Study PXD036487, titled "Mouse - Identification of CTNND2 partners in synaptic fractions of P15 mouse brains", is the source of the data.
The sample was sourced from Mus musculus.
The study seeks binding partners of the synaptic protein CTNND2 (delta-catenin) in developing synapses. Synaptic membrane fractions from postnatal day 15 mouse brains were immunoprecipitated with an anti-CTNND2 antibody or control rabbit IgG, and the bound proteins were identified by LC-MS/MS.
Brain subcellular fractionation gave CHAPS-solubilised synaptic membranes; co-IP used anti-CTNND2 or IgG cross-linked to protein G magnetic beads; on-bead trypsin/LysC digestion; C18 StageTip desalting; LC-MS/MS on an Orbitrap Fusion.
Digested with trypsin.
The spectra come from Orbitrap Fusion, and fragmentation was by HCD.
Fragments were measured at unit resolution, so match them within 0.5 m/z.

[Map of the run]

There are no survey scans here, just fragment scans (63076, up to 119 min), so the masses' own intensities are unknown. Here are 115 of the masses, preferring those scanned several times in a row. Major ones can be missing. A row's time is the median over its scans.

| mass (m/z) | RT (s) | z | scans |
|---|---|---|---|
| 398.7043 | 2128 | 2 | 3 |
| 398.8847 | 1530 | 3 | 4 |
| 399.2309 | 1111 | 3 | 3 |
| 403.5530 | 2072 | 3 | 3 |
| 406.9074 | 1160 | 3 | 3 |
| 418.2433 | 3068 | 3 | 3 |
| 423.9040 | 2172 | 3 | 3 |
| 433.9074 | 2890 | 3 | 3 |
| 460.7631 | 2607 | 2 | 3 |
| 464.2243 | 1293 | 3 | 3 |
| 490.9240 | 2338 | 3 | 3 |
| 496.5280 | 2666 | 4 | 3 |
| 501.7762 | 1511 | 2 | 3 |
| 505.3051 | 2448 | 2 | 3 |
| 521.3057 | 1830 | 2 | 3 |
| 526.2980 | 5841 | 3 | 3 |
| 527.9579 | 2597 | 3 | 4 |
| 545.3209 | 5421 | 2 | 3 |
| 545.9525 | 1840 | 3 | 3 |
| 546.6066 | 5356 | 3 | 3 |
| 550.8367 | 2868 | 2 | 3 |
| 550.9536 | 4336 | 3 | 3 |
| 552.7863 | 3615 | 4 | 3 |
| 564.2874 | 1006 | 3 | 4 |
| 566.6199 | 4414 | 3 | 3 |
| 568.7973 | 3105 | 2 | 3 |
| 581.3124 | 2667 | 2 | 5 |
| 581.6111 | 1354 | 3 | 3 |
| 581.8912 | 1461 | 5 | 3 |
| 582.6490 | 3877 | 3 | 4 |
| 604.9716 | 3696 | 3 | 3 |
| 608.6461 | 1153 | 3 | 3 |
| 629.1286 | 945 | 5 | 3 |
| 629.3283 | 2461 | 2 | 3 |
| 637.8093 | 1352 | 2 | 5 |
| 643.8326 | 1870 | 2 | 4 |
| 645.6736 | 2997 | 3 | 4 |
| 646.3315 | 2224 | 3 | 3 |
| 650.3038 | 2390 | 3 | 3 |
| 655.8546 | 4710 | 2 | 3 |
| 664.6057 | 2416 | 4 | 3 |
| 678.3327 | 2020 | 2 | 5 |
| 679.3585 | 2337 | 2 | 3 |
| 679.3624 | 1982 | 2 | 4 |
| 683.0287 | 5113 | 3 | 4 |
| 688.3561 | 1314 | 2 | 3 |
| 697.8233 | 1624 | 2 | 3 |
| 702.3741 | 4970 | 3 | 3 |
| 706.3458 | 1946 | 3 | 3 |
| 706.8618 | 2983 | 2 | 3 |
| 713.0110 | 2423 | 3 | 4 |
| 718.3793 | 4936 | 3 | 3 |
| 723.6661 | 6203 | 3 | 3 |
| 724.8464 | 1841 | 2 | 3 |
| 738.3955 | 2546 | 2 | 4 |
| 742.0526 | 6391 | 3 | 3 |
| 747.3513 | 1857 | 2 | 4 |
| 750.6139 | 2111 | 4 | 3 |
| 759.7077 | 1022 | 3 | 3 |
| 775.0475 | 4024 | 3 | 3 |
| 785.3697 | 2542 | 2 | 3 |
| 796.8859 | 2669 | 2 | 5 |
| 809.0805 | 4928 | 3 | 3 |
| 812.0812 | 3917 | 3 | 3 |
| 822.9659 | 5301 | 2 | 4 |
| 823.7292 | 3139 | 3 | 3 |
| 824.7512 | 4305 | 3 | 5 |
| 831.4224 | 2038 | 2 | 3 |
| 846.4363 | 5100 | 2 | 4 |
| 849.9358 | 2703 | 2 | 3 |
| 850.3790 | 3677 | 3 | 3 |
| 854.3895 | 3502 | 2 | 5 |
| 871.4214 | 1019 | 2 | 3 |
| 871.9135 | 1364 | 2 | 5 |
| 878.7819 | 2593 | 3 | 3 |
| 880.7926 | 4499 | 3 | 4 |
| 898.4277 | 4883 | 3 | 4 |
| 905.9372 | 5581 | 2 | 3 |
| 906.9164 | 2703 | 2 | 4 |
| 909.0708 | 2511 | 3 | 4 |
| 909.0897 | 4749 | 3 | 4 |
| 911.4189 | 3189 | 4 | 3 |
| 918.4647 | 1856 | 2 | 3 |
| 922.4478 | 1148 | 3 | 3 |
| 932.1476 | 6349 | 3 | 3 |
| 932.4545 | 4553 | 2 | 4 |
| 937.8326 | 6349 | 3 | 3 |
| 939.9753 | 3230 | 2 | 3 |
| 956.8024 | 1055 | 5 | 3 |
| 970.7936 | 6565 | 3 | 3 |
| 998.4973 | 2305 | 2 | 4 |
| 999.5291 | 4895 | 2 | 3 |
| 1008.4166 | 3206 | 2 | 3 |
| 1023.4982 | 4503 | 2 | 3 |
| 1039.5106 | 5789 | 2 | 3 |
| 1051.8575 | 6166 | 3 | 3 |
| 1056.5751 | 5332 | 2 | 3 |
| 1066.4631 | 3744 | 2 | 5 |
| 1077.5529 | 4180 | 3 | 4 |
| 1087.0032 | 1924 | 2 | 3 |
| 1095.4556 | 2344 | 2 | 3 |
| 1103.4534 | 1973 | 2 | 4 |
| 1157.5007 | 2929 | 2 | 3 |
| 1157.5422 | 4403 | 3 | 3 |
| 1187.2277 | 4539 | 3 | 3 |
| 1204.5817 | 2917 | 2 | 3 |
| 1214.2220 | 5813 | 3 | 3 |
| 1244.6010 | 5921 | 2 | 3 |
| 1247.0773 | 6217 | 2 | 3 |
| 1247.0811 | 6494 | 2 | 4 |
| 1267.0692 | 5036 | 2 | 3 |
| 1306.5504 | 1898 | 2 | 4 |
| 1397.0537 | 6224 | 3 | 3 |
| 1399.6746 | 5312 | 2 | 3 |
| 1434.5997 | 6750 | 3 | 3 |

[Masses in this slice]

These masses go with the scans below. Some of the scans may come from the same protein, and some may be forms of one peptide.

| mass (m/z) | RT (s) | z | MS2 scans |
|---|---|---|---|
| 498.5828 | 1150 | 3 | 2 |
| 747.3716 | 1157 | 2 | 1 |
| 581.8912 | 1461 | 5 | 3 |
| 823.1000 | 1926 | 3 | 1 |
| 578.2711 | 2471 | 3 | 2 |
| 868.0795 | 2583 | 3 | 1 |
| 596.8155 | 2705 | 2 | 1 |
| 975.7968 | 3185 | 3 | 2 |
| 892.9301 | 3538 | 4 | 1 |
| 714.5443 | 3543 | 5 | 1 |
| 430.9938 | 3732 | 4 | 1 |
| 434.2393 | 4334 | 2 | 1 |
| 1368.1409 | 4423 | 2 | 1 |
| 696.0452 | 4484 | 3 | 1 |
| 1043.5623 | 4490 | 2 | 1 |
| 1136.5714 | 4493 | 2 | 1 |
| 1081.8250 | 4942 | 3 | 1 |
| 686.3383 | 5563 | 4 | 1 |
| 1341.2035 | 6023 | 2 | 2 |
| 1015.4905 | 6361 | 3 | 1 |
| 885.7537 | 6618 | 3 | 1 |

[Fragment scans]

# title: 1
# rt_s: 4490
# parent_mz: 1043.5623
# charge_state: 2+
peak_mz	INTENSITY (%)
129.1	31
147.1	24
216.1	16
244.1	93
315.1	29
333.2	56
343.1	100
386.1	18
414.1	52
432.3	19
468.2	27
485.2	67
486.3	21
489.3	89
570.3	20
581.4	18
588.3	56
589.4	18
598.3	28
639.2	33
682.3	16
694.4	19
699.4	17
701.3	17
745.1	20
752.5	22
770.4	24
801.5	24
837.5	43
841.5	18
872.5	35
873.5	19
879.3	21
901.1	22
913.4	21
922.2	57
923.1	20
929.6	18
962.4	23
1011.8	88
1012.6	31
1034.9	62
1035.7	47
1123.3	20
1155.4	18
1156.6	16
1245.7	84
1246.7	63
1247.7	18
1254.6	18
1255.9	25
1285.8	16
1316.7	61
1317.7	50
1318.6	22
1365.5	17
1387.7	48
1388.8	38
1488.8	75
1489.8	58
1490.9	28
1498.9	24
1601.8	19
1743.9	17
Peak identities: 147.1 (y1); 333.2 (y3); 432.3 (y4); 489.3 (y5); 588.3 (y6); 701.3 (y7); 1245.7 (y12); 1316.7 (y13); 1387.7 (y14); 694.4 (y14(2+)); 1488.8 (y15); 745.1 (y15(2+)); 1601.8 (y16); 801.5 (y16(2+)); 1743.9 (y18); 872.5 (y18(2+)); 922.2 (y19(2+)); 244.1 (b2); 343.1 (b3); 414.1 (b4); 485.2 (b5); 598.3 (b6); 699.4 (b7); 770.4 (b8); 841.5 (b9); 1155.4 (b12); 1254.6 (b13); 1498.9 (b15); 129.1 (y1-18); 468.2 (b5-17); 682.3 (b7-17); 752.5 (b8-18); 216.1 (a2); 386.1 (a4); 315.1 (a3 or y3-18); 570.3 (a6 or y6-18); 1034.9 (p-18(2+)); 486.3 (b5 iso1); 589.4 (y6 iso1); 1156.6 (b12 iso1); 1246.7 (y12 iso1); 1317.7 (y13 iso1); 1388.8 (y14 iso1); 1489.8 (y15 iso1)
Ranked matches:
1. NEVAALTAAGKEVMIVGVGEK | confident
From: ATP synthase F(1) complex subunit gamma, mitochondrial (Atp5f1c, Q91VR2)

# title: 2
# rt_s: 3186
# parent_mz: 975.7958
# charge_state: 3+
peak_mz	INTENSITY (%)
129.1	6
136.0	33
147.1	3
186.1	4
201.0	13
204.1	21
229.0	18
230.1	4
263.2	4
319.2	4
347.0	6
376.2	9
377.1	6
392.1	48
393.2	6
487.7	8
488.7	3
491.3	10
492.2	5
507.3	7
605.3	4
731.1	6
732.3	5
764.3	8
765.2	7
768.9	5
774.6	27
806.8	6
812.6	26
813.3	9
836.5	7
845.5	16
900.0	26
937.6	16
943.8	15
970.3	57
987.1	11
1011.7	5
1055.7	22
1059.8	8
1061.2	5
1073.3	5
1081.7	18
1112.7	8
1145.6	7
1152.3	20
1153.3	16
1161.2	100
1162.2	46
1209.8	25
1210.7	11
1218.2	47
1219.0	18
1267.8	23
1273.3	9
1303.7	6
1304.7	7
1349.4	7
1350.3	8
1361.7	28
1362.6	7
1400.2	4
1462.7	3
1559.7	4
Peak identities: 147.1 (y1); 204.1 (y2); 319.2 (y3); 376.2 (y4); 507.3 (y5); 764.3 (y7); 1559.7 (y14); 987.1 (y18(2+)); 1055.7 (y19(2+)); 1112.7 (y20(2+)); 1161.2 (y21(2+)); 774.6 (y21(3+)); 1218.2 (y22(2+)); 812.6 (y22(3+)); 1267.8 (y23(2+)); 845.5 (y23(3+)); 1349.4 (y24(2+)); 900.0 (y24(3+)); 937.6 (y25(3+)); 229.0 (b2); 392.1 (b3); 491.3 (b4); 605.3 (b5); 1081.7 (b19(2+)); 1145.6 (b20(2+)); 1361.7 (b24(2+)); 129.1 (y1-18); 186.1 (y2-18); 201.0 (a2); 1152.3 (y21-18(2+) or b10); 136.0 (Y immonium); 393.2 (b3 iso1)
Ranked matches:
1. DLYVNPNHQATLGQERLPDQEMGDGK | confident
From: Brefeldin A-inhibited guanine nucleotide-exchange protein 2 (Arfgef2, A2A5R2)

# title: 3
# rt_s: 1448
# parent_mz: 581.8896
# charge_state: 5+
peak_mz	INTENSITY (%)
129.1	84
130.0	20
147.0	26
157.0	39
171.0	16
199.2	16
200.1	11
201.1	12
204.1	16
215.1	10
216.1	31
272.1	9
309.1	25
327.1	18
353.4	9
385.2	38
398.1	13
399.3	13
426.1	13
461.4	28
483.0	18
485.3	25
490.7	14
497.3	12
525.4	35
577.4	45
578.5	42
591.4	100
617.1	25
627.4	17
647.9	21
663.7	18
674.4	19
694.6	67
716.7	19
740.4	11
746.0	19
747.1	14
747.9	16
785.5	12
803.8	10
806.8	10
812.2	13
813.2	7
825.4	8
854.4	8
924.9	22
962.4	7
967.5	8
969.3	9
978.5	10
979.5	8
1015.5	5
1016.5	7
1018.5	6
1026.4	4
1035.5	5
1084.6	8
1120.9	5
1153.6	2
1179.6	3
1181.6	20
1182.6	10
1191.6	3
Peak identities: 147.0 (y1); 204.1 (y2); 461.4 (y5); 485.3 (y10(2+)); 1084.6 (y11); 1181.6 (y12); 591.4 (y12(2+)); 647.9 (y13(2+)); 747.9 (y15(2+)); 812.2 (y16(2+)); 924.9 (y18(2+)); 617.1 (y18(3+)); 1026.4 (y20(2+)); 216.1 (b2); 806.8 (b15(2+)); 129.1 (y1-18); 327.1 (b3-17); 398.1 (b4-17); 740.4 (b7-18); 969.3 (y10 or b18(2+)); 1182.6 (y12 iso1)
Ranked matches:
1. QSQAQSKPTTPEKAELPN[+0.9840]GDHAQSGLGK | confident
From: Brefeldin A-inhibited guanine nucleotide-exchange protein 2 (Arfgef2, A2A5R2)

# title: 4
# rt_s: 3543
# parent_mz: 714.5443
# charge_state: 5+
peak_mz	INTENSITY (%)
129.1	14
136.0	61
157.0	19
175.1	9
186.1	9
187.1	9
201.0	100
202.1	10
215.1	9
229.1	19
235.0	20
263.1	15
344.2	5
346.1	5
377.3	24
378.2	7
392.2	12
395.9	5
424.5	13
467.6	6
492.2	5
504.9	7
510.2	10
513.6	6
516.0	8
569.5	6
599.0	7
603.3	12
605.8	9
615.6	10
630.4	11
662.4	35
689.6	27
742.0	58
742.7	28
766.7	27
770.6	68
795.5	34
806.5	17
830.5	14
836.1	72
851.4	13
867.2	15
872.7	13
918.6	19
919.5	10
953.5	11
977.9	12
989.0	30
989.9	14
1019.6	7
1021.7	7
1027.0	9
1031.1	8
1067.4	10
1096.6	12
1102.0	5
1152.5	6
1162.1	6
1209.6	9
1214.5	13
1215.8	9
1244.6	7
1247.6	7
Against scan 2, this peptide measures about 643.32 Da heavier. The peaks in common include scan 2's b2 and b3. Shifted by that mass: that scan's y4 to 1019.6 (y10 here).
Peak identities: 175.1 (y1); 377.3 (y3); 492.2 (y4); 662.4 (y6); 395.9 (y7(2+)); 424.5 (y8(2+)); 1019.6 (y10); 510.2 (y10(2+)); 867.2 (y16(2+)); 1102.0 (y20(2+)); 1209.6 (y22(2+)); 806.5 (y22(3+)); 1244.6 (y23(2+)); 229.1 (b2); 392.2 (b3); 953.5 (b8); 1152.5 (b10); 201.0 (a2); 830.5 (y8-17 or y23(3+)); 989.0 (y27(3+) or b27(3+)); 1027.0 (y28(3+) or b28(3+)); 136.0 (Y immonium); 378.2 (y3 iso1)
Ranked matches:
1. DLYVNPNHQATLGQERLPDQEMGDGKGLDMAR | confident
From: Brefeldin A-inhibited guanine nucleotide-exchange protein 2 (Arfgef2, A2A5R2)

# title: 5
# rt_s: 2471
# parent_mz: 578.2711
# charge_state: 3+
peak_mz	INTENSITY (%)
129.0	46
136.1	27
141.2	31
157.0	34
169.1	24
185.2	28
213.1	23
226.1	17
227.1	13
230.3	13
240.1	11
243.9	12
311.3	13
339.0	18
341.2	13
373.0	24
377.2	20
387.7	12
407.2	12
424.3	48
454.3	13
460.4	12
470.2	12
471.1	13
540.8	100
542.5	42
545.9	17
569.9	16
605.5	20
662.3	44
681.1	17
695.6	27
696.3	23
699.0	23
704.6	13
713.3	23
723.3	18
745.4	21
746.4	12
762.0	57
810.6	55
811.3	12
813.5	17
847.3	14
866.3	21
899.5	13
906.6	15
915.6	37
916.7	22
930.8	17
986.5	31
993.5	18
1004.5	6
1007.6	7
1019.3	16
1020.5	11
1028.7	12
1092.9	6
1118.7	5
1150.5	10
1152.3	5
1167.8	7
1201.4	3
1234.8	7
Against scan 4, this peptide measures about 1835.89 Da lighter. Recurring here: scan 4's y3, y6, y8(2+) and y10.
Peak identities: 377.2 (y3); 605.5 (y5); 662.3 (y6); 847.3 (y8); 424.3 (y8(2+)); 1019.3 (y10); 1150.5 (y11); 704.6 (y13(2+)); 470.2 (y13(3+)); 762.0 (y14(2+)); 810.6 (y15(2+)); 540.8 (y15(3+)); 454.3 (b4); 157.0 (y1-18); 696.3 (b6-18); 1020.5 (y10 iso1)
Ranked matches:
1. LPDQEMGDGKGLDMAR | confident
From: Brefeldin A-inhibited guanine nucleotide-exchange protein 2 (Arfgef2, A2A5R2)

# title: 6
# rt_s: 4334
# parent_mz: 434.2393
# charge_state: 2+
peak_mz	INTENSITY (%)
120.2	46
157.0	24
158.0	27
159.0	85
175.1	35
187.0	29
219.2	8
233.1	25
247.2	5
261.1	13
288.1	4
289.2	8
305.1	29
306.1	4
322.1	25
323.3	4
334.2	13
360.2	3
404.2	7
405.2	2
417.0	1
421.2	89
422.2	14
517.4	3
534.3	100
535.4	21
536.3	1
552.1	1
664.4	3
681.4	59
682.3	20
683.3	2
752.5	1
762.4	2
Peak identities: 175.1 (y1); 322.1 (y2); 421.2 (y3); 534.3 (y4); 681.4 (y5); 187.0 (b2); 334.2 (b3); 157.0 (y1-18); 158.0 (y1-17); 305.1 (y2-17); 404.2 (y3-17); 517.4 (y4-17); 664.4 (y5-17); 159.0 (a2); 120.2 (F immonium); 405.2 (y3-17 iso1); 422.2 (y3 iso1); 535.4 (y4 iso1); 682.3 (y5 iso1)
Ranked matches:
1. DAFLVFR | confident
From: Brefeldin A-inhibited guanine nucleotide-exchange protein 2 (Arfgef2, A2A5R2) (or a close relative)

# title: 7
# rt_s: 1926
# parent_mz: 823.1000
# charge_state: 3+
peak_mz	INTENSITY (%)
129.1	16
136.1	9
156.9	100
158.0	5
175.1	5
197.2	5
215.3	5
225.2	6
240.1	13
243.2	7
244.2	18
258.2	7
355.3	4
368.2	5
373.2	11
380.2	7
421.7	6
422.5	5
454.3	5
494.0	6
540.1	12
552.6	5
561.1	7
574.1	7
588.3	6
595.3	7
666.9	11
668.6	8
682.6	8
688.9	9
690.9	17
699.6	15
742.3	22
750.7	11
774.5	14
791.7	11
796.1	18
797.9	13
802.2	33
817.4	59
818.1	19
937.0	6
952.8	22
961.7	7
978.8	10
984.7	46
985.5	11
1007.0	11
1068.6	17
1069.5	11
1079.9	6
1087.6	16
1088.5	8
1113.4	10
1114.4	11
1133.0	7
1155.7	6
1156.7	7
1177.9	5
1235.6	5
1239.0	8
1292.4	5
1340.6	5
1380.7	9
Peak identities: 244.2 (y2); 380.2 (y8(2+)); 1068.6 (y11); 1155.7 (y12); 1380.7 (y14); 690.9 (y14(2+)); 984.7 (y19(2+)); 699.6 (y20(3+)); 1113.4 (y21(2+)); 243.2 (b2); 1087.6 (b9); 129.1 (y1-18); 225.2 (b2-18); 215.3 (a2); 1156.7 (a10); 817.4 (p-18(3+)); 1069.5 (y11 iso1); 1088.5 (b9 iso1)
Ranked matches:
1. ELEKPM[+15.9949]QSKPQSPVIQATAGSPK | probable
From: Brefeldin A-inhibited guanine nucleotide-exchange protein 2 (Arfgef2, A2A5R2)

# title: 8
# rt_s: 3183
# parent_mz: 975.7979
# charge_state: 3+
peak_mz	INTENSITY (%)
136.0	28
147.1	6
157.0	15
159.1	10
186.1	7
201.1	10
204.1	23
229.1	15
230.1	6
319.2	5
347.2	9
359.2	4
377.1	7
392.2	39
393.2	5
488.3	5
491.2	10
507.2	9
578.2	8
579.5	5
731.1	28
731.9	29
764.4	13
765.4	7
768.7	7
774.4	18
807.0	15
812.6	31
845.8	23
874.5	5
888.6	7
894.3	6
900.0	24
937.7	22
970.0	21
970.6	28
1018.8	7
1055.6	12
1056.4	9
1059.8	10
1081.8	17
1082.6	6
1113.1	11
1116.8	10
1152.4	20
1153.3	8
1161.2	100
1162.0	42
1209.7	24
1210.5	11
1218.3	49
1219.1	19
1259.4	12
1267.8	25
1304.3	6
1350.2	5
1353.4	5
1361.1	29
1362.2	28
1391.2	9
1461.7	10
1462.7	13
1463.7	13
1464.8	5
The same precursor as scan 2 and at about the same time. Recurring here: that scan's y21(2+), y21(3+), y22(2+), y22(3+), y23(2+), y23(3+), y24(3+) and y25(3+).
Peak identities: 147.1 (y1); 204.1 (y2); 319.2 (y3); 507.2 (y5); 764.4 (y7); 1055.6 (y19(2+)); 1161.2 (y21(2+)); 774.4 (y21(3+)); 1218.3 (y22(2+)); 812.6 (y22(3+)); 1267.8 (y23(2+)); 845.8 (y23(3+)); 900.0 (y24(3+)); 937.7 (y25(3+)); 229.1 (b2); 392.2 (b3); 491.2 (b4); 1152.4 (b10); 1081.8 (b19(2+)); 1304.3 (b23(2+)); 186.1 (y2-18); 359.2 (y4-17); 201.1 (a2); 970.0 (p-18(3+)); 136.0 (Y immonium); 393.2 (b3 iso1); 765.4 (y7 iso1); 1153.3 (b10 iso1)
Ranked matches:
1. DLYVNPNHQATLGQERLPDQEMGDGK | confident
From: Brefeldin A-inhibited guanine nucleotide-exchange protein 2 (Arfgef2, A2A5R2)

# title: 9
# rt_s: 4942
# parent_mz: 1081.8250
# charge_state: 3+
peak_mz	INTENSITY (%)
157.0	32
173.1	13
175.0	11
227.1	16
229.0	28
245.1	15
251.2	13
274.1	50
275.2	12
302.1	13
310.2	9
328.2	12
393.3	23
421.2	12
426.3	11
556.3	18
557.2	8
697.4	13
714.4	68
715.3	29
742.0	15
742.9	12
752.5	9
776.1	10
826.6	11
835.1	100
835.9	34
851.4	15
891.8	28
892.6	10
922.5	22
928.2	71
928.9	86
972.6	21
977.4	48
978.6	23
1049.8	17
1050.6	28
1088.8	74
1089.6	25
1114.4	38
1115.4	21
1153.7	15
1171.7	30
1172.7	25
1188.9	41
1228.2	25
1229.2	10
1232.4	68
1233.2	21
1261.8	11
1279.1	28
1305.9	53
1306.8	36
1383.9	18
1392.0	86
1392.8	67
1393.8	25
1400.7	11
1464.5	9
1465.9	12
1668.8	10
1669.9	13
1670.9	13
Peak identities: no ion series assigned
Ranked matches: unassigned

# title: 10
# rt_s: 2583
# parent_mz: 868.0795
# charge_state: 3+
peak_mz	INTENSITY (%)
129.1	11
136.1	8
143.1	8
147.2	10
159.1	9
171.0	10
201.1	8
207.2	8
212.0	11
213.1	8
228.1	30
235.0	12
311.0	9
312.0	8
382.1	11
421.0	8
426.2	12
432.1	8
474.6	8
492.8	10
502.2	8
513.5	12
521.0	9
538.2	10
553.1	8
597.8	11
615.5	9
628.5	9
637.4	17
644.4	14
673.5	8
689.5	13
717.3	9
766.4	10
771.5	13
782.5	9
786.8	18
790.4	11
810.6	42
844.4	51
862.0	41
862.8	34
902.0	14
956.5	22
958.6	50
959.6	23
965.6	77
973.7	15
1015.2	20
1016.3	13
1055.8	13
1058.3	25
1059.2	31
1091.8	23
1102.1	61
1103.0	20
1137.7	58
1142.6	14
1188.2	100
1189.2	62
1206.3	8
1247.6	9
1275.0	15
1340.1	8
Peak identities: 553.1 (y10(2+)); 637.4 (y12(2+)); 766.4 (y14(2+)); 844.4 (y16(2+)); 958.6 (y18(2+)); 1015.2 (y19(2+)); 1058.3 (y20(2+)); 1102.1 (y21(2+)); 1137.7 (y22(2+)); 1188.2 (y23(2+)); 228.1 (b2); 628.5 (y12-18(2+)); 862.0 (p-18(3+))
Ranked matches:
1. VQTASSIEVGVEEPASSDSGDERPR | probable
From: Serine/threonine-protein kinase WNK2 (Wnk2, Q3UH66)

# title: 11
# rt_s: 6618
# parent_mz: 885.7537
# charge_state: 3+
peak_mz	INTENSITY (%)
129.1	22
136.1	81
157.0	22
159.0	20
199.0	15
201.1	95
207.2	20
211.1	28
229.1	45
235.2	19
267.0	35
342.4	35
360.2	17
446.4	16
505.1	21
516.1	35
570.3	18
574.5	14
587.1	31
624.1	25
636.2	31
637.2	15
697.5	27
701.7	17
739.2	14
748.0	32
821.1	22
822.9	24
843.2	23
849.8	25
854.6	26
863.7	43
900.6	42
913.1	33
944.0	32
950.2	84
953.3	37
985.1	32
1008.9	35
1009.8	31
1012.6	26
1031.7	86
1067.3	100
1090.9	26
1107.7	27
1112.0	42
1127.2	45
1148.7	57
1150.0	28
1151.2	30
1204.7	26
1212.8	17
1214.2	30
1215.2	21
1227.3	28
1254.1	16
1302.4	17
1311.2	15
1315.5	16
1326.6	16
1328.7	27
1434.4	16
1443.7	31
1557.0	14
Peak identities: 446.4 (y4); 1328.7 (y11); 1443.7 (y12); 1557.0 (y13); 843.2 (y14(2+)); 900.6 (y15(2+)); 950.2 (y16(2+)); 1031.7 (y17(2+)); 1067.3 (y18(2+)); 1148.7 (y19(2+)); 1214.2 (y20(2+)); 229.1 (b2); 360.2 (b3); 1212.8 (b10); 157.0 (y1-18); 211.1 (b2-18); 505.1 (b4-18); 739.2 (b6-18); 953.3 (b8-18); 201.1 (a2); 136.1 (Y immonium)
Ranked matches:
1. EVMYAYVDQLDFCEKEFVSALR | confident
From: Brefeldin A-inhibited guanine nucleotide-exchange protein 2 (Arfgef2, A2A5R2)

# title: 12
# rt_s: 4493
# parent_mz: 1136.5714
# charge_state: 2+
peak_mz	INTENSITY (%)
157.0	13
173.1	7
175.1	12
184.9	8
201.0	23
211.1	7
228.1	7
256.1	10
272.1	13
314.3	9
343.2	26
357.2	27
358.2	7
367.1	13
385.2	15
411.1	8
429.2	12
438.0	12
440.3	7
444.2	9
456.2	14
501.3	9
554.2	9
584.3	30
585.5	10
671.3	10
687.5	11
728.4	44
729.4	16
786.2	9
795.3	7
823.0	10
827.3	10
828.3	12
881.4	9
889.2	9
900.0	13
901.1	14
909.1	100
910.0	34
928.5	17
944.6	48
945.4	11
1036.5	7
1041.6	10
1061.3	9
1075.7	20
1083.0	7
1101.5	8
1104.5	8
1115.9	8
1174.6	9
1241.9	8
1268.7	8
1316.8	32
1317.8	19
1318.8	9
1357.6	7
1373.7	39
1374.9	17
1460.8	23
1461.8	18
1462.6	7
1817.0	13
Peak identities: 175.1 (y1); 584.3 (y5); 671.3 (y6); 728.4 (y7); 827.3 (y8); 928.5 (y9); 1075.7 (y10); 1316.8 (y13); 1373.7 (y14); 687.5 (y14(2+)); 1460.8 (y15); 1817.0 (y18); 909.1 (y18(2+)); 944.6 (y19(2+)); 201.0 (b2); 314.3 (b3); 385.2 (b4); 456.2 (b5); 157.0 (y1-18); 900.0 (y18-18(2+)); 367.1 (b4-18); 438.0 (b5-18); 795.3 (b8-17); 881.4 (b9-18); 173.1 (a2); 357.2 (a4); 729.4 (y7 iso1); 1317.8 (y13 iso1); 1374.9 (y14 iso1); 1461.8 (y15 iso1)
Ranked matches:
1. EALAAPMQSGPGSFTVGSPAQLR | confident
From: Serine/threonine-protein kinase WNK2 (Wnk2, Q3UH66)

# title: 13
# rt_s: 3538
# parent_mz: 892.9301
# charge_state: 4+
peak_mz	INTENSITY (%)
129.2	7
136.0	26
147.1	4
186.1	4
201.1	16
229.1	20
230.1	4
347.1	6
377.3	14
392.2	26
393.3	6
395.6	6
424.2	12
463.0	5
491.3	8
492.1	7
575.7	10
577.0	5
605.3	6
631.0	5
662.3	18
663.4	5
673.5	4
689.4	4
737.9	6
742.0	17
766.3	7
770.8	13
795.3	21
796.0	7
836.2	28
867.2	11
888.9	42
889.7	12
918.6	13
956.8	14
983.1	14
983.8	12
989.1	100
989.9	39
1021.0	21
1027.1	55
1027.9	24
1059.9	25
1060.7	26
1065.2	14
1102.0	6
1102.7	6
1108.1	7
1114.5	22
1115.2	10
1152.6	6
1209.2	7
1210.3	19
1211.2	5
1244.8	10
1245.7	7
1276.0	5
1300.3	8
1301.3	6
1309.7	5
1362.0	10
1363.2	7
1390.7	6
The same neutral mass as scan 4, in a different charge state and at about the same time. The peaks in common include that scan's y3, y6, y7(2+), y8(2+), y16(2+), y20(2+), y22(2+) and y23(2+).
Peak identities: 377.3 (y3); 662.3 (y6); 395.6 (y7(2+)); 424.2 (y8(2+)); 575.7 (y11(2+)); 867.2 (y16(2+)); 673.5 (y18(3+)); 1102.0 (y20(2+)); 1209.2 (y22(2+)); 1244.8 (y23(2+)); 956.8 (y26(3+)); 1027.1 (y28(3+)); 1059.9 (y29(3+)); 1114.5 (y30(3+)); 229.1 (b2); 392.2 (b3); 491.3 (b4); 1152.6 (b10); 1210.3 (b21(2+)); 1362.0 (b24(2+)); 201.1 (a2); 989.1 (y27(3+) or b27(3+)); 136.0 (Y immonium); 393.3 (b3 iso1); 663.4 (y6 iso1)
Ranked matches:
1. DLYVNPNHQATLGQERLPDQEMGDGKGLDMAR | confident
From: Brefeldin A-inhibited guanine nucleotide-exchange protein 2 (Arfgef2, A2A5R2)

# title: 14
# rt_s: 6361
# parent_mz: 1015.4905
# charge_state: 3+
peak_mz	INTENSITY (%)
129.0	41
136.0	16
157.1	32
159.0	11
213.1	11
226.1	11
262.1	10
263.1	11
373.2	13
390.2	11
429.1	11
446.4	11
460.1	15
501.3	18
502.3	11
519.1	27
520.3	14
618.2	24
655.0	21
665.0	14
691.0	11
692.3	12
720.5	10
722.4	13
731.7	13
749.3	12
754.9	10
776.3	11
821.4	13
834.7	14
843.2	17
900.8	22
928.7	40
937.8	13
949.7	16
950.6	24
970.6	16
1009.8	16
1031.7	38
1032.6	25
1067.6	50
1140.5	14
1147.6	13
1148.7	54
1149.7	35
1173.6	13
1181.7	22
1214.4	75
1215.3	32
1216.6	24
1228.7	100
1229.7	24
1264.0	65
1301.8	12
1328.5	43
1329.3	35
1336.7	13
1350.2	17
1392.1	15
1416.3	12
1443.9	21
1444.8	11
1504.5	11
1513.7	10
Compared with scan 11, this peptide measures about 389.21 Da heavier. Recurring here: that scan's y4, y11, y14(2+), y15(2+), y17(2+), y19(2+) and y20(2+). Moved by the same mass: scan 11's b2 to 618.2 (b5 here), b3 to 749.3 (b6 here).
Peak identities: 446.4 (y4); 692.3 (y6); 821.4 (y7); 1181.7 (y10); 1328.5 (y11); 665.0 (y11(2+)); 722.4 (y12(2+)); 843.2 (y14(2+)); 900.8 (y15(2+)); 1031.7 (y17(2+)); 1148.7 (y19(2+)); 1214.4 (y20(2+)); 1264.0 (y21(2+)); 1392.1 (y23(2+)); 928.7 (y23(3+)); 262.1 (b2); 390.2 (b3); 519.1 (b4); 618.2 (b5); 749.3 (b6); 157.1 (y1-18); 429.1 (y4-17); 501.3 (b4-18); 949.7 (y16(2+) or y8); 136.0 (Y immonium); 1329.3 (y11 iso1)
Ranked matches:
1. FNKEVMYAYVDQLDFCEKEFVSALR | confident
From: Brefeldin A-inhibited guanine nucleotide-exchange protein 2 (Arfgef2, A2A5R2)

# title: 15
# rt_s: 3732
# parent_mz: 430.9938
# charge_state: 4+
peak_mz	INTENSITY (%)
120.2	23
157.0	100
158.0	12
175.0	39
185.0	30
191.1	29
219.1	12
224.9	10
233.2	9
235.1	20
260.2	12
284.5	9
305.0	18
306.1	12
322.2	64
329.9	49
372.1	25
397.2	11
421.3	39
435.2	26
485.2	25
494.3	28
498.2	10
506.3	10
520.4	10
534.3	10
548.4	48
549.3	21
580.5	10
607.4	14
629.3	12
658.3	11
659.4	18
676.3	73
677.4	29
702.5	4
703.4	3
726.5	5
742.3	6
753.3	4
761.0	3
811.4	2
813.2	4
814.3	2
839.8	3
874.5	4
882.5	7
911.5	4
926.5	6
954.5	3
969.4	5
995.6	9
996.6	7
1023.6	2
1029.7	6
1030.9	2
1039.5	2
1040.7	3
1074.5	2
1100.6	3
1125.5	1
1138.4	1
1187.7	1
Relative to scan 6, the neutral mass is about 853.48 Da heavier. The peaks in common include that scan's y1, y2, y3 and y4. Moved by the same mass: scan 6's b2 to 1040.7 (b9 here), b3 to 1187.7 (b10 here).
Peak identities: 175.0 (y1); 322.2 (y2); 421.3 (y3); 534.3 (y4); 995.6 (y8); 498.2 (y8(2+)); 235.1 (b2); 372.1 (b3); 485.2 (b4); 726.5 (b6); 969.4 (b8); 1040.7 (b9); 1187.7 (b10); 157.0 (y1-18); 305.0 (y2-17); 996.6 (y8 iso1)
Ranked matches:
1. FSHILQKDAFLVFR | confident
From: Brefeldin A-inhibited guanine nucleotide-exchange protein 2 (Arfgef2, A2A5R2) (or a close relative)

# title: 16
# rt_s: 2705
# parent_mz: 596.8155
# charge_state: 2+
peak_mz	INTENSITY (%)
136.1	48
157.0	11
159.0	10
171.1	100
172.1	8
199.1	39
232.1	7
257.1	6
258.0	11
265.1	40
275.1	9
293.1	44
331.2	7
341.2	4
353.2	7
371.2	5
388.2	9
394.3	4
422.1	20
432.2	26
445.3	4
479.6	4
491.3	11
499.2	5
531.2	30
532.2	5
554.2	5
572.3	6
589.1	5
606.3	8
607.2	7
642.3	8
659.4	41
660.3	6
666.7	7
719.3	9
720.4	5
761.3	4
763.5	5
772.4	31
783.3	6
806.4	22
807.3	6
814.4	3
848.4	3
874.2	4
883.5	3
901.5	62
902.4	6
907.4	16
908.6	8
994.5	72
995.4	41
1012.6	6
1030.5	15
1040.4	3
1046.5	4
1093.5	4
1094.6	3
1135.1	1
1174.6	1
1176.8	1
Peak identities: 275.1 (y2); 388.2 (y3); 491.3 (y4); 606.3 (y5); 719.3 (y6); 806.4 (y7); 907.4 (y8); 994.5 (y9); 1093.5 (y10); 199.1 (b2); 1046.5 (b10); 257.1 (y2-18); 371.2 (y3-17); 171.1 (a2); 258.0 (y2-17 or a3); 720.4 (y6 iso1); 807.3 (y7 iso1); 995.4 (y9 iso1); 1094.6 (y10 iso1)
Ranked matches:
1. VVSTSLDCLQK | confident
From: Brefeldin A-inhibited guanine nucleotide-exchange protein 2 (Arfgef2, A2A5R2)

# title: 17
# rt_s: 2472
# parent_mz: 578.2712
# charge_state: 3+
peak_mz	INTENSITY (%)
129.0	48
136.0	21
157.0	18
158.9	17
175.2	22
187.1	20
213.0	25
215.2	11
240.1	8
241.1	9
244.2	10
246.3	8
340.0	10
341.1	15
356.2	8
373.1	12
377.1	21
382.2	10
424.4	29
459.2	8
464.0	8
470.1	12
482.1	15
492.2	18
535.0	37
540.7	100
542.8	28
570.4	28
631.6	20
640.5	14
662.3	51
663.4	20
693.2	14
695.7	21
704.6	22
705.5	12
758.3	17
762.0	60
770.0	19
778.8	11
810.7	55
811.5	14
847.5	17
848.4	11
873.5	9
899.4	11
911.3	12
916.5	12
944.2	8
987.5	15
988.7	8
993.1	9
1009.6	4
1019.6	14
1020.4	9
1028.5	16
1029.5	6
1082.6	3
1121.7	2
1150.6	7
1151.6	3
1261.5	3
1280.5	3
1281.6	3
Same precursor as scan 5 and at about the same time. The peaks in common include that scan's y8(2+), y10, y11, y13(2+), y13(3+), y14(2+), y15(2+) and y15(3+).
Peak identities: 175.2 (y1); 246.3 (y2); 377.1 (y3); 492.2 (y4); 662.3 (y6); 847.5 (y8); 424.4 (y8(2+)); 482.1 (y9(2+)); 1019.6 (y10); 1150.6 (y11); 640.5 (y12(2+)); 704.6 (y13(2+)); 470.1 (y13(3+)); 762.0 (y14(2+)); 810.7 (y15(2+)); 540.7 (y15(3+)); 157.0 (y1-18); 1261.5 (y12-18); 663.4 (y6 iso1); 848.4 (y8 iso1); 1020.4 (y10 iso1); 1151.6 (y11 iso1)
Ranked matches:
1. LPDQEMGDGKGLDMAR | confident
From: Brefeldin A-inhibited guanine nucleotide-exchange protein 2 (Arfgef2, A2A5R2)

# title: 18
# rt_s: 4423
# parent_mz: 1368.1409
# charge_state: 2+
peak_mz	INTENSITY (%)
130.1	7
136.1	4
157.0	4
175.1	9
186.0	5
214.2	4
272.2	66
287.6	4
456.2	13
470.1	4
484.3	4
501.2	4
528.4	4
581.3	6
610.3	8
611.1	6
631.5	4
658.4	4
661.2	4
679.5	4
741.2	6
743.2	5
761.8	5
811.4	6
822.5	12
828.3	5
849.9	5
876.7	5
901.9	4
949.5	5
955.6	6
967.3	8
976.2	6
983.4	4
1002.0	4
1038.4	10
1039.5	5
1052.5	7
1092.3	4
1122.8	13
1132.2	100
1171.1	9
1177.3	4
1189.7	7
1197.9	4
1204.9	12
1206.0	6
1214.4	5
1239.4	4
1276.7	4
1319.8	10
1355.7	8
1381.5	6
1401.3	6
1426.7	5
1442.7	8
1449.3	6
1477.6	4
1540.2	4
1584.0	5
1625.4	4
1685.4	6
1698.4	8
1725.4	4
Peak identities: 175.1 (y1); 272.2 (y2); 484.3 (y4); 581.3 (y5); 822.5 (y8); 1355.7 (y13); 1442.7 (y14); 1132.2 (y24(2+)); 828.3 (b10); 1038.4 (b12); 1477.6 (b17); 157.0 (y1-18); 456.2 (b5-17); 610.3 (b7-17); 811.4 (b10-17); 1276.7 (b15-17); 743.2 (a9); 1039.5 (b12 iso1)
Ranked matches:
1. GGPFNPGSGGPLPASSPSSFDGPSPPDPR | probable
From: SH3 and multiple ankyrin repeat domains protein 1 (Shank1, D3YZU1)

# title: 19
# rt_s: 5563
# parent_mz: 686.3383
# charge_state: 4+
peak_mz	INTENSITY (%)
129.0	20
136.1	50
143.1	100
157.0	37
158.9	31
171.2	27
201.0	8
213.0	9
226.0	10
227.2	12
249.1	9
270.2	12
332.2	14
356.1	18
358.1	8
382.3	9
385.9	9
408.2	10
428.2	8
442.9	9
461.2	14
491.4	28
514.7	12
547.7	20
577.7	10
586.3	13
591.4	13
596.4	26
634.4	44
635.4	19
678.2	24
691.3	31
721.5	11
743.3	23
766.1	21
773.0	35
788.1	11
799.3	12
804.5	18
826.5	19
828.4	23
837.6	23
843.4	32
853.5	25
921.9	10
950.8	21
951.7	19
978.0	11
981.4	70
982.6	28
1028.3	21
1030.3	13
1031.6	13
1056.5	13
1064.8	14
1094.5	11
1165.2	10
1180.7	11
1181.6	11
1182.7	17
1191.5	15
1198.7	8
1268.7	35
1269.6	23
Peak identities: 332.2 (y3); 461.2 (y4); 981.4 (y8); 491.4 (y8(2+)); 1094.5 (y9); 1268.7 (y11); 691.3 (y12(2+)); 773.0 (y13(2+)); 837.6 (y14(2+)); 950.8 (y16(2+)); 634.4 (y16(3+)); 1064.8 (y18(2+)); 171.2 (b2); 843.4 (b8); 1198.7 (b11); 382.3 (b4-18); 826.5 (b8-17); 143.1 (a2); 136.1 (Y immonium); 982.6 (y8 iso1); 1269.6 (y11 iso1)
Ranked matches:
1. GINDSKDLPEEYLSSIYDEIEGKK | confident
From: Brefeldin A-inhibited guanine nucleotide-exchange protein 2 (Arfgef2, A2A5R2)

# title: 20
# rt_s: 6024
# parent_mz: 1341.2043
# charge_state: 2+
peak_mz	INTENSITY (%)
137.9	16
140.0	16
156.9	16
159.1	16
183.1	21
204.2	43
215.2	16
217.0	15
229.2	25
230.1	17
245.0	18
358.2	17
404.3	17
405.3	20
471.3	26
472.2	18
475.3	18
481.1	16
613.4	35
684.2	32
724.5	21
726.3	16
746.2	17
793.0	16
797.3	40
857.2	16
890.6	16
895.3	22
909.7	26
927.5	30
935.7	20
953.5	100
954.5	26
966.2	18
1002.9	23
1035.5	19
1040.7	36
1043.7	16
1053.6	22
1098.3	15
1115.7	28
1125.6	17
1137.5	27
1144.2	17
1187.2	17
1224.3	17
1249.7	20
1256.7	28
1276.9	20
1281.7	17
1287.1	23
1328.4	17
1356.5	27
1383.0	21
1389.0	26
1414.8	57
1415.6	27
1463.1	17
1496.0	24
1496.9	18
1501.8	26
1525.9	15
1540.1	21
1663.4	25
Peak identities: 204.2 (y2); 404.3 (y4); 475.3 (y5); 953.5 (y11); 1040.7 (y12); 1256.7 (y14); 1414.8 (y16); 229.2 (b2); 358.2 (b3); 471.3 (b4); 726.3 (b7); 1053.6 (b10); 1249.7 (b12-18); 954.5 (y11 iso1)
Ranked matches:
1. LDEILAAAQQTISASESPGPGGLASLGK | probable
From: SH3 and multiple ankyrin repeat domains protein 1 (Shank1, D3YZU1)

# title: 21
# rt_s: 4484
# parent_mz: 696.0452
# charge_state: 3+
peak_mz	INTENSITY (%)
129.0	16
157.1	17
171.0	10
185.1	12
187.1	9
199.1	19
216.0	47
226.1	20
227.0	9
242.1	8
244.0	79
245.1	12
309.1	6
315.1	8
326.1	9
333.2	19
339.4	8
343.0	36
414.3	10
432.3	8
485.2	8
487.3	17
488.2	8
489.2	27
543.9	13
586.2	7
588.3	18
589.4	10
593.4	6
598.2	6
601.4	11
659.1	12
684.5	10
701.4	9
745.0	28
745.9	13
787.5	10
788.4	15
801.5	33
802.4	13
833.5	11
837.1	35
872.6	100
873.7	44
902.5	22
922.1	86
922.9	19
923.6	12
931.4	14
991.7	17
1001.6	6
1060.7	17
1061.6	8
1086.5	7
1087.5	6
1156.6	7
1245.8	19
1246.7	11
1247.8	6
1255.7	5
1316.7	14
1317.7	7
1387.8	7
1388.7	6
The same neutral mass as scan 1, at another charge and at about the same time. Recurring here: that scan's y7, y12, y13, y14, y15(2+), y16(2+), y18(2+) and y19(2+).
Peak identities: 333.2 (y3); 432.3 (y4); 489.2 (y5); 588.3 (y6); 701.4 (y7); 931.4 (y9); 1060.7 (y10); 1245.8 (y12); 1316.7 (y13); 659.1 (y13(2+)); 1387.8 (y14); 745.0 (y15(2+)); 801.5 (y16(2+)); 837.1 (y17(2+)); 872.6 (y18(2+)); 922.1 (y19(2+)); 244.0 (b2); 343.0 (b3); 485.2 (b5); 598.2 (b6); 129.0 (y1-18); 226.1 (b2-18); 326.1 (b3-17); 216.0 (a2); 414.3 (b4 or y4-18); 1061.6 (y10 iso1); 1246.7 (y12 iso1); 1317.7 (y13 iso1); 1388.7 (y14 iso1)
Ranked matches:
1. NEVAALTAAGKEVMIVGVGEK | confident
From: ATP synthase F(1) complex subunit gamma, mitochondrial (Atp5f1c, Q91VR2)

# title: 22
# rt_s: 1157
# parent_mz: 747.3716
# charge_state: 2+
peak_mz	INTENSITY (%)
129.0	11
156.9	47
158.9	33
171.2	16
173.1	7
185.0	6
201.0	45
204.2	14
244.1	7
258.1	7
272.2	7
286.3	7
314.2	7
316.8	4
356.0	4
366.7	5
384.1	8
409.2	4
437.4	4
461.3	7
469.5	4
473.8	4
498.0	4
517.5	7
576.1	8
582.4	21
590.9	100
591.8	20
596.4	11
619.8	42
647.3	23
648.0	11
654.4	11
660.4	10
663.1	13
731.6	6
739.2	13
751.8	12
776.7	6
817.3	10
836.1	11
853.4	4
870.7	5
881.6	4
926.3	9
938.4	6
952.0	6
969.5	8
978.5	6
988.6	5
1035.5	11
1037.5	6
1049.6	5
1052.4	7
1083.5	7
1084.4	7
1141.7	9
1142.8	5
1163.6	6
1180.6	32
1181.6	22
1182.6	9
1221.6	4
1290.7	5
Against scan 3, the neutral mass is about 1411.68 Da lighter. Recurring here: that scan's y2, y5 and y12(2+).
Peak identities: 204.2 (y2); 461.3 (y5); 660.4 (y7); 969.5 (y10); 1083.5 (y11); 1180.6 (y12); 590.9 (y12(2+)); 647.3 (y13(2+)); 201.0 (b2); 314.2 (b3); 582.4 (b6); 1290.7 (b13); 1163.6 (y12-17); 817.3 (b8-17); 173.1 (a2); 286.3 (a3); 1181.6 (y12 iso1)
Ranked matches:
1. AELPNGDHAQSGLGK | confident
From: Brefeldin A-inhibited guanine nucleotide-exchange protein 2 (Arfgef2, A2A5R2)

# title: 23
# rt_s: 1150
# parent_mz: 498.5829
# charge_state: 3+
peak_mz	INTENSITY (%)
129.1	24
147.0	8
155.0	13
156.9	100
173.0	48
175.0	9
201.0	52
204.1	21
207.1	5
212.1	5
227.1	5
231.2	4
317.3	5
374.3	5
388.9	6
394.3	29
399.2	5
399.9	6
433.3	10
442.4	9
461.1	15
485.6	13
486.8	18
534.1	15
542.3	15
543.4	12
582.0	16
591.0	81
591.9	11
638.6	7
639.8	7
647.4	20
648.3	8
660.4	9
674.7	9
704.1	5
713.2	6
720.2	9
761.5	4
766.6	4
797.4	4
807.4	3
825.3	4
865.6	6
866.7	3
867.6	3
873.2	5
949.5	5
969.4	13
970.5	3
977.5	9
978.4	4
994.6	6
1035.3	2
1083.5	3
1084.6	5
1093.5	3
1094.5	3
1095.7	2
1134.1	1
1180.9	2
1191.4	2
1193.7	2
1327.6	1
Same neutral mass as scan 22, at another charge and at about the same time. The peaks in common include scan 22's b2, y2, y5, y7, y10, y11, y12(2+) and y13(2+).
Peak identities: 147.0 (y1); 204.1 (y2); 317.3 (y3); 374.3 (y4); 461.1 (y5); 231.2 (y5(2+)); 660.4 (y7); 797.4 (y8); 399.2 (y8(2+)); 969.4 (y10); 485.6 (y10(2+)); 1083.5 (y11); 542.3 (y11(2+)); 591.0 (y12(2+)); 394.3 (y12(3+)); 647.4 (y13(2+)); 201.0 (b2); 674.7 (b14(2+)); 129.1 (y1-18); 173.0 (a2); 582.0 (y12-18(2+) or b6); 970.5 (y10 iso1)
Ranked matches:
1. AELPNGDHAQSGLGK | confident
From: Brefeldin A-inhibited guanine nucleotide-exchange protein 2 (Arfgef2, A2A5R2)

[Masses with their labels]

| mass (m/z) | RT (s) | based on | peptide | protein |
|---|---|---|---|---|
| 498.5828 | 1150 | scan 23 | AELPNGDHAQSGLGK | Arfgef2 |
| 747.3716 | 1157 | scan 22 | AELPNGDHAQSGLGK | Arfgef2 |
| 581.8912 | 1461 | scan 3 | QSQAQSKPTTPEKAELPN[+0.9840]GDHAQSGLGK | Arfgef2 |
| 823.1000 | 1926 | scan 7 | ELEKPM[+15.9949]QSKPQSPVIQATAGSPK | Arfgef2 |
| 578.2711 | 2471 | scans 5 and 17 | LPDQEMGDGKGLDMAR | Arfgef2 |
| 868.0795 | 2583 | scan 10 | VQTASSIEVGVEEPASSDSGDERPR | Wnk2 |
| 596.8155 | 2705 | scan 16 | VVSTSLDCLQK | Arfgef2 |
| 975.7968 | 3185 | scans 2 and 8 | DLYVNPNHQATLGQERLPDQEMGDGK | Arfgef2 |
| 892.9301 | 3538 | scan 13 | DLYVNPNHQATLGQERLPDQEMGDGKGLDMAR | Arfgef2 |
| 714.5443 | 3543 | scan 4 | DLYVNPNHQATLGQERLPDQEMGDGKGLDMAR | Arfgef2 |
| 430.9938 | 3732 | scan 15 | FSHILQKDAFLVFR | Arfgef2 (or a close relative) |
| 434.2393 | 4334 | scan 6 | DAFLVFR | Arfgef2 (or a close relative) |
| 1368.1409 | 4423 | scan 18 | GGPFNPGSGGPLPASSPSSFDGPSPPDPR | Shank1 |
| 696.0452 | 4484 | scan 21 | NEVAALTAAGKEVMIVGVGEK | Atp5f1c |
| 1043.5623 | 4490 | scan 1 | NEVAALTAAGKEVMIVGVGEK | Atp5f1c |
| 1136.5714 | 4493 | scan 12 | EALAAPMQSGPGSFTVGSPAQLR | Wnk2 |
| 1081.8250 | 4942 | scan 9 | no label | - |
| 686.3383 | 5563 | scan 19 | GINDSKDLPEEYLSSIYDEIEGKK | Arfgef2 |
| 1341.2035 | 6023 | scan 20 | LDEILAAAQQTISASESPGPGGLASLGK | Shank1 |
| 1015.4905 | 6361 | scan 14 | FNKEVMYAYVDQLDFCEKEFVSALR | Arfgef2 |
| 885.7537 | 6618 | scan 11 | EVMYAYVDQLDFCEKEFVSALR | Arfgef2 |

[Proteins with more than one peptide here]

- Scans 2, 3, 4, 5, 6, 7, 8, 11, 13, 14, 15, 16, 17, 19, 22 and 23: 12 peptides of Brefeldin A-inhibited guanine nucleotide-exchange protein 2 (Arfgef2, A2A5R2). These scans cover residues 83-93, 207-229, 235-262, 373-386, 587-618, 710-734 and 810-833 of its 1792 residues. 2 of the peptides could also come from a close relative.
- Scans 10 and 12: 2 peptides of Serine/threonine-protein kinase WNK2 (Wnk2, Q3UH66). These scans cover residues 1644-1666 and 1736-1760 of its 2149 residues.
- Scans 18 and 20: 2 peptides of SH3 and multiple ankyrin repeat domains protein 1 (Shank1, D3YZU1). These scans cover residues 830-857 and 959-987 of its 2167 residues.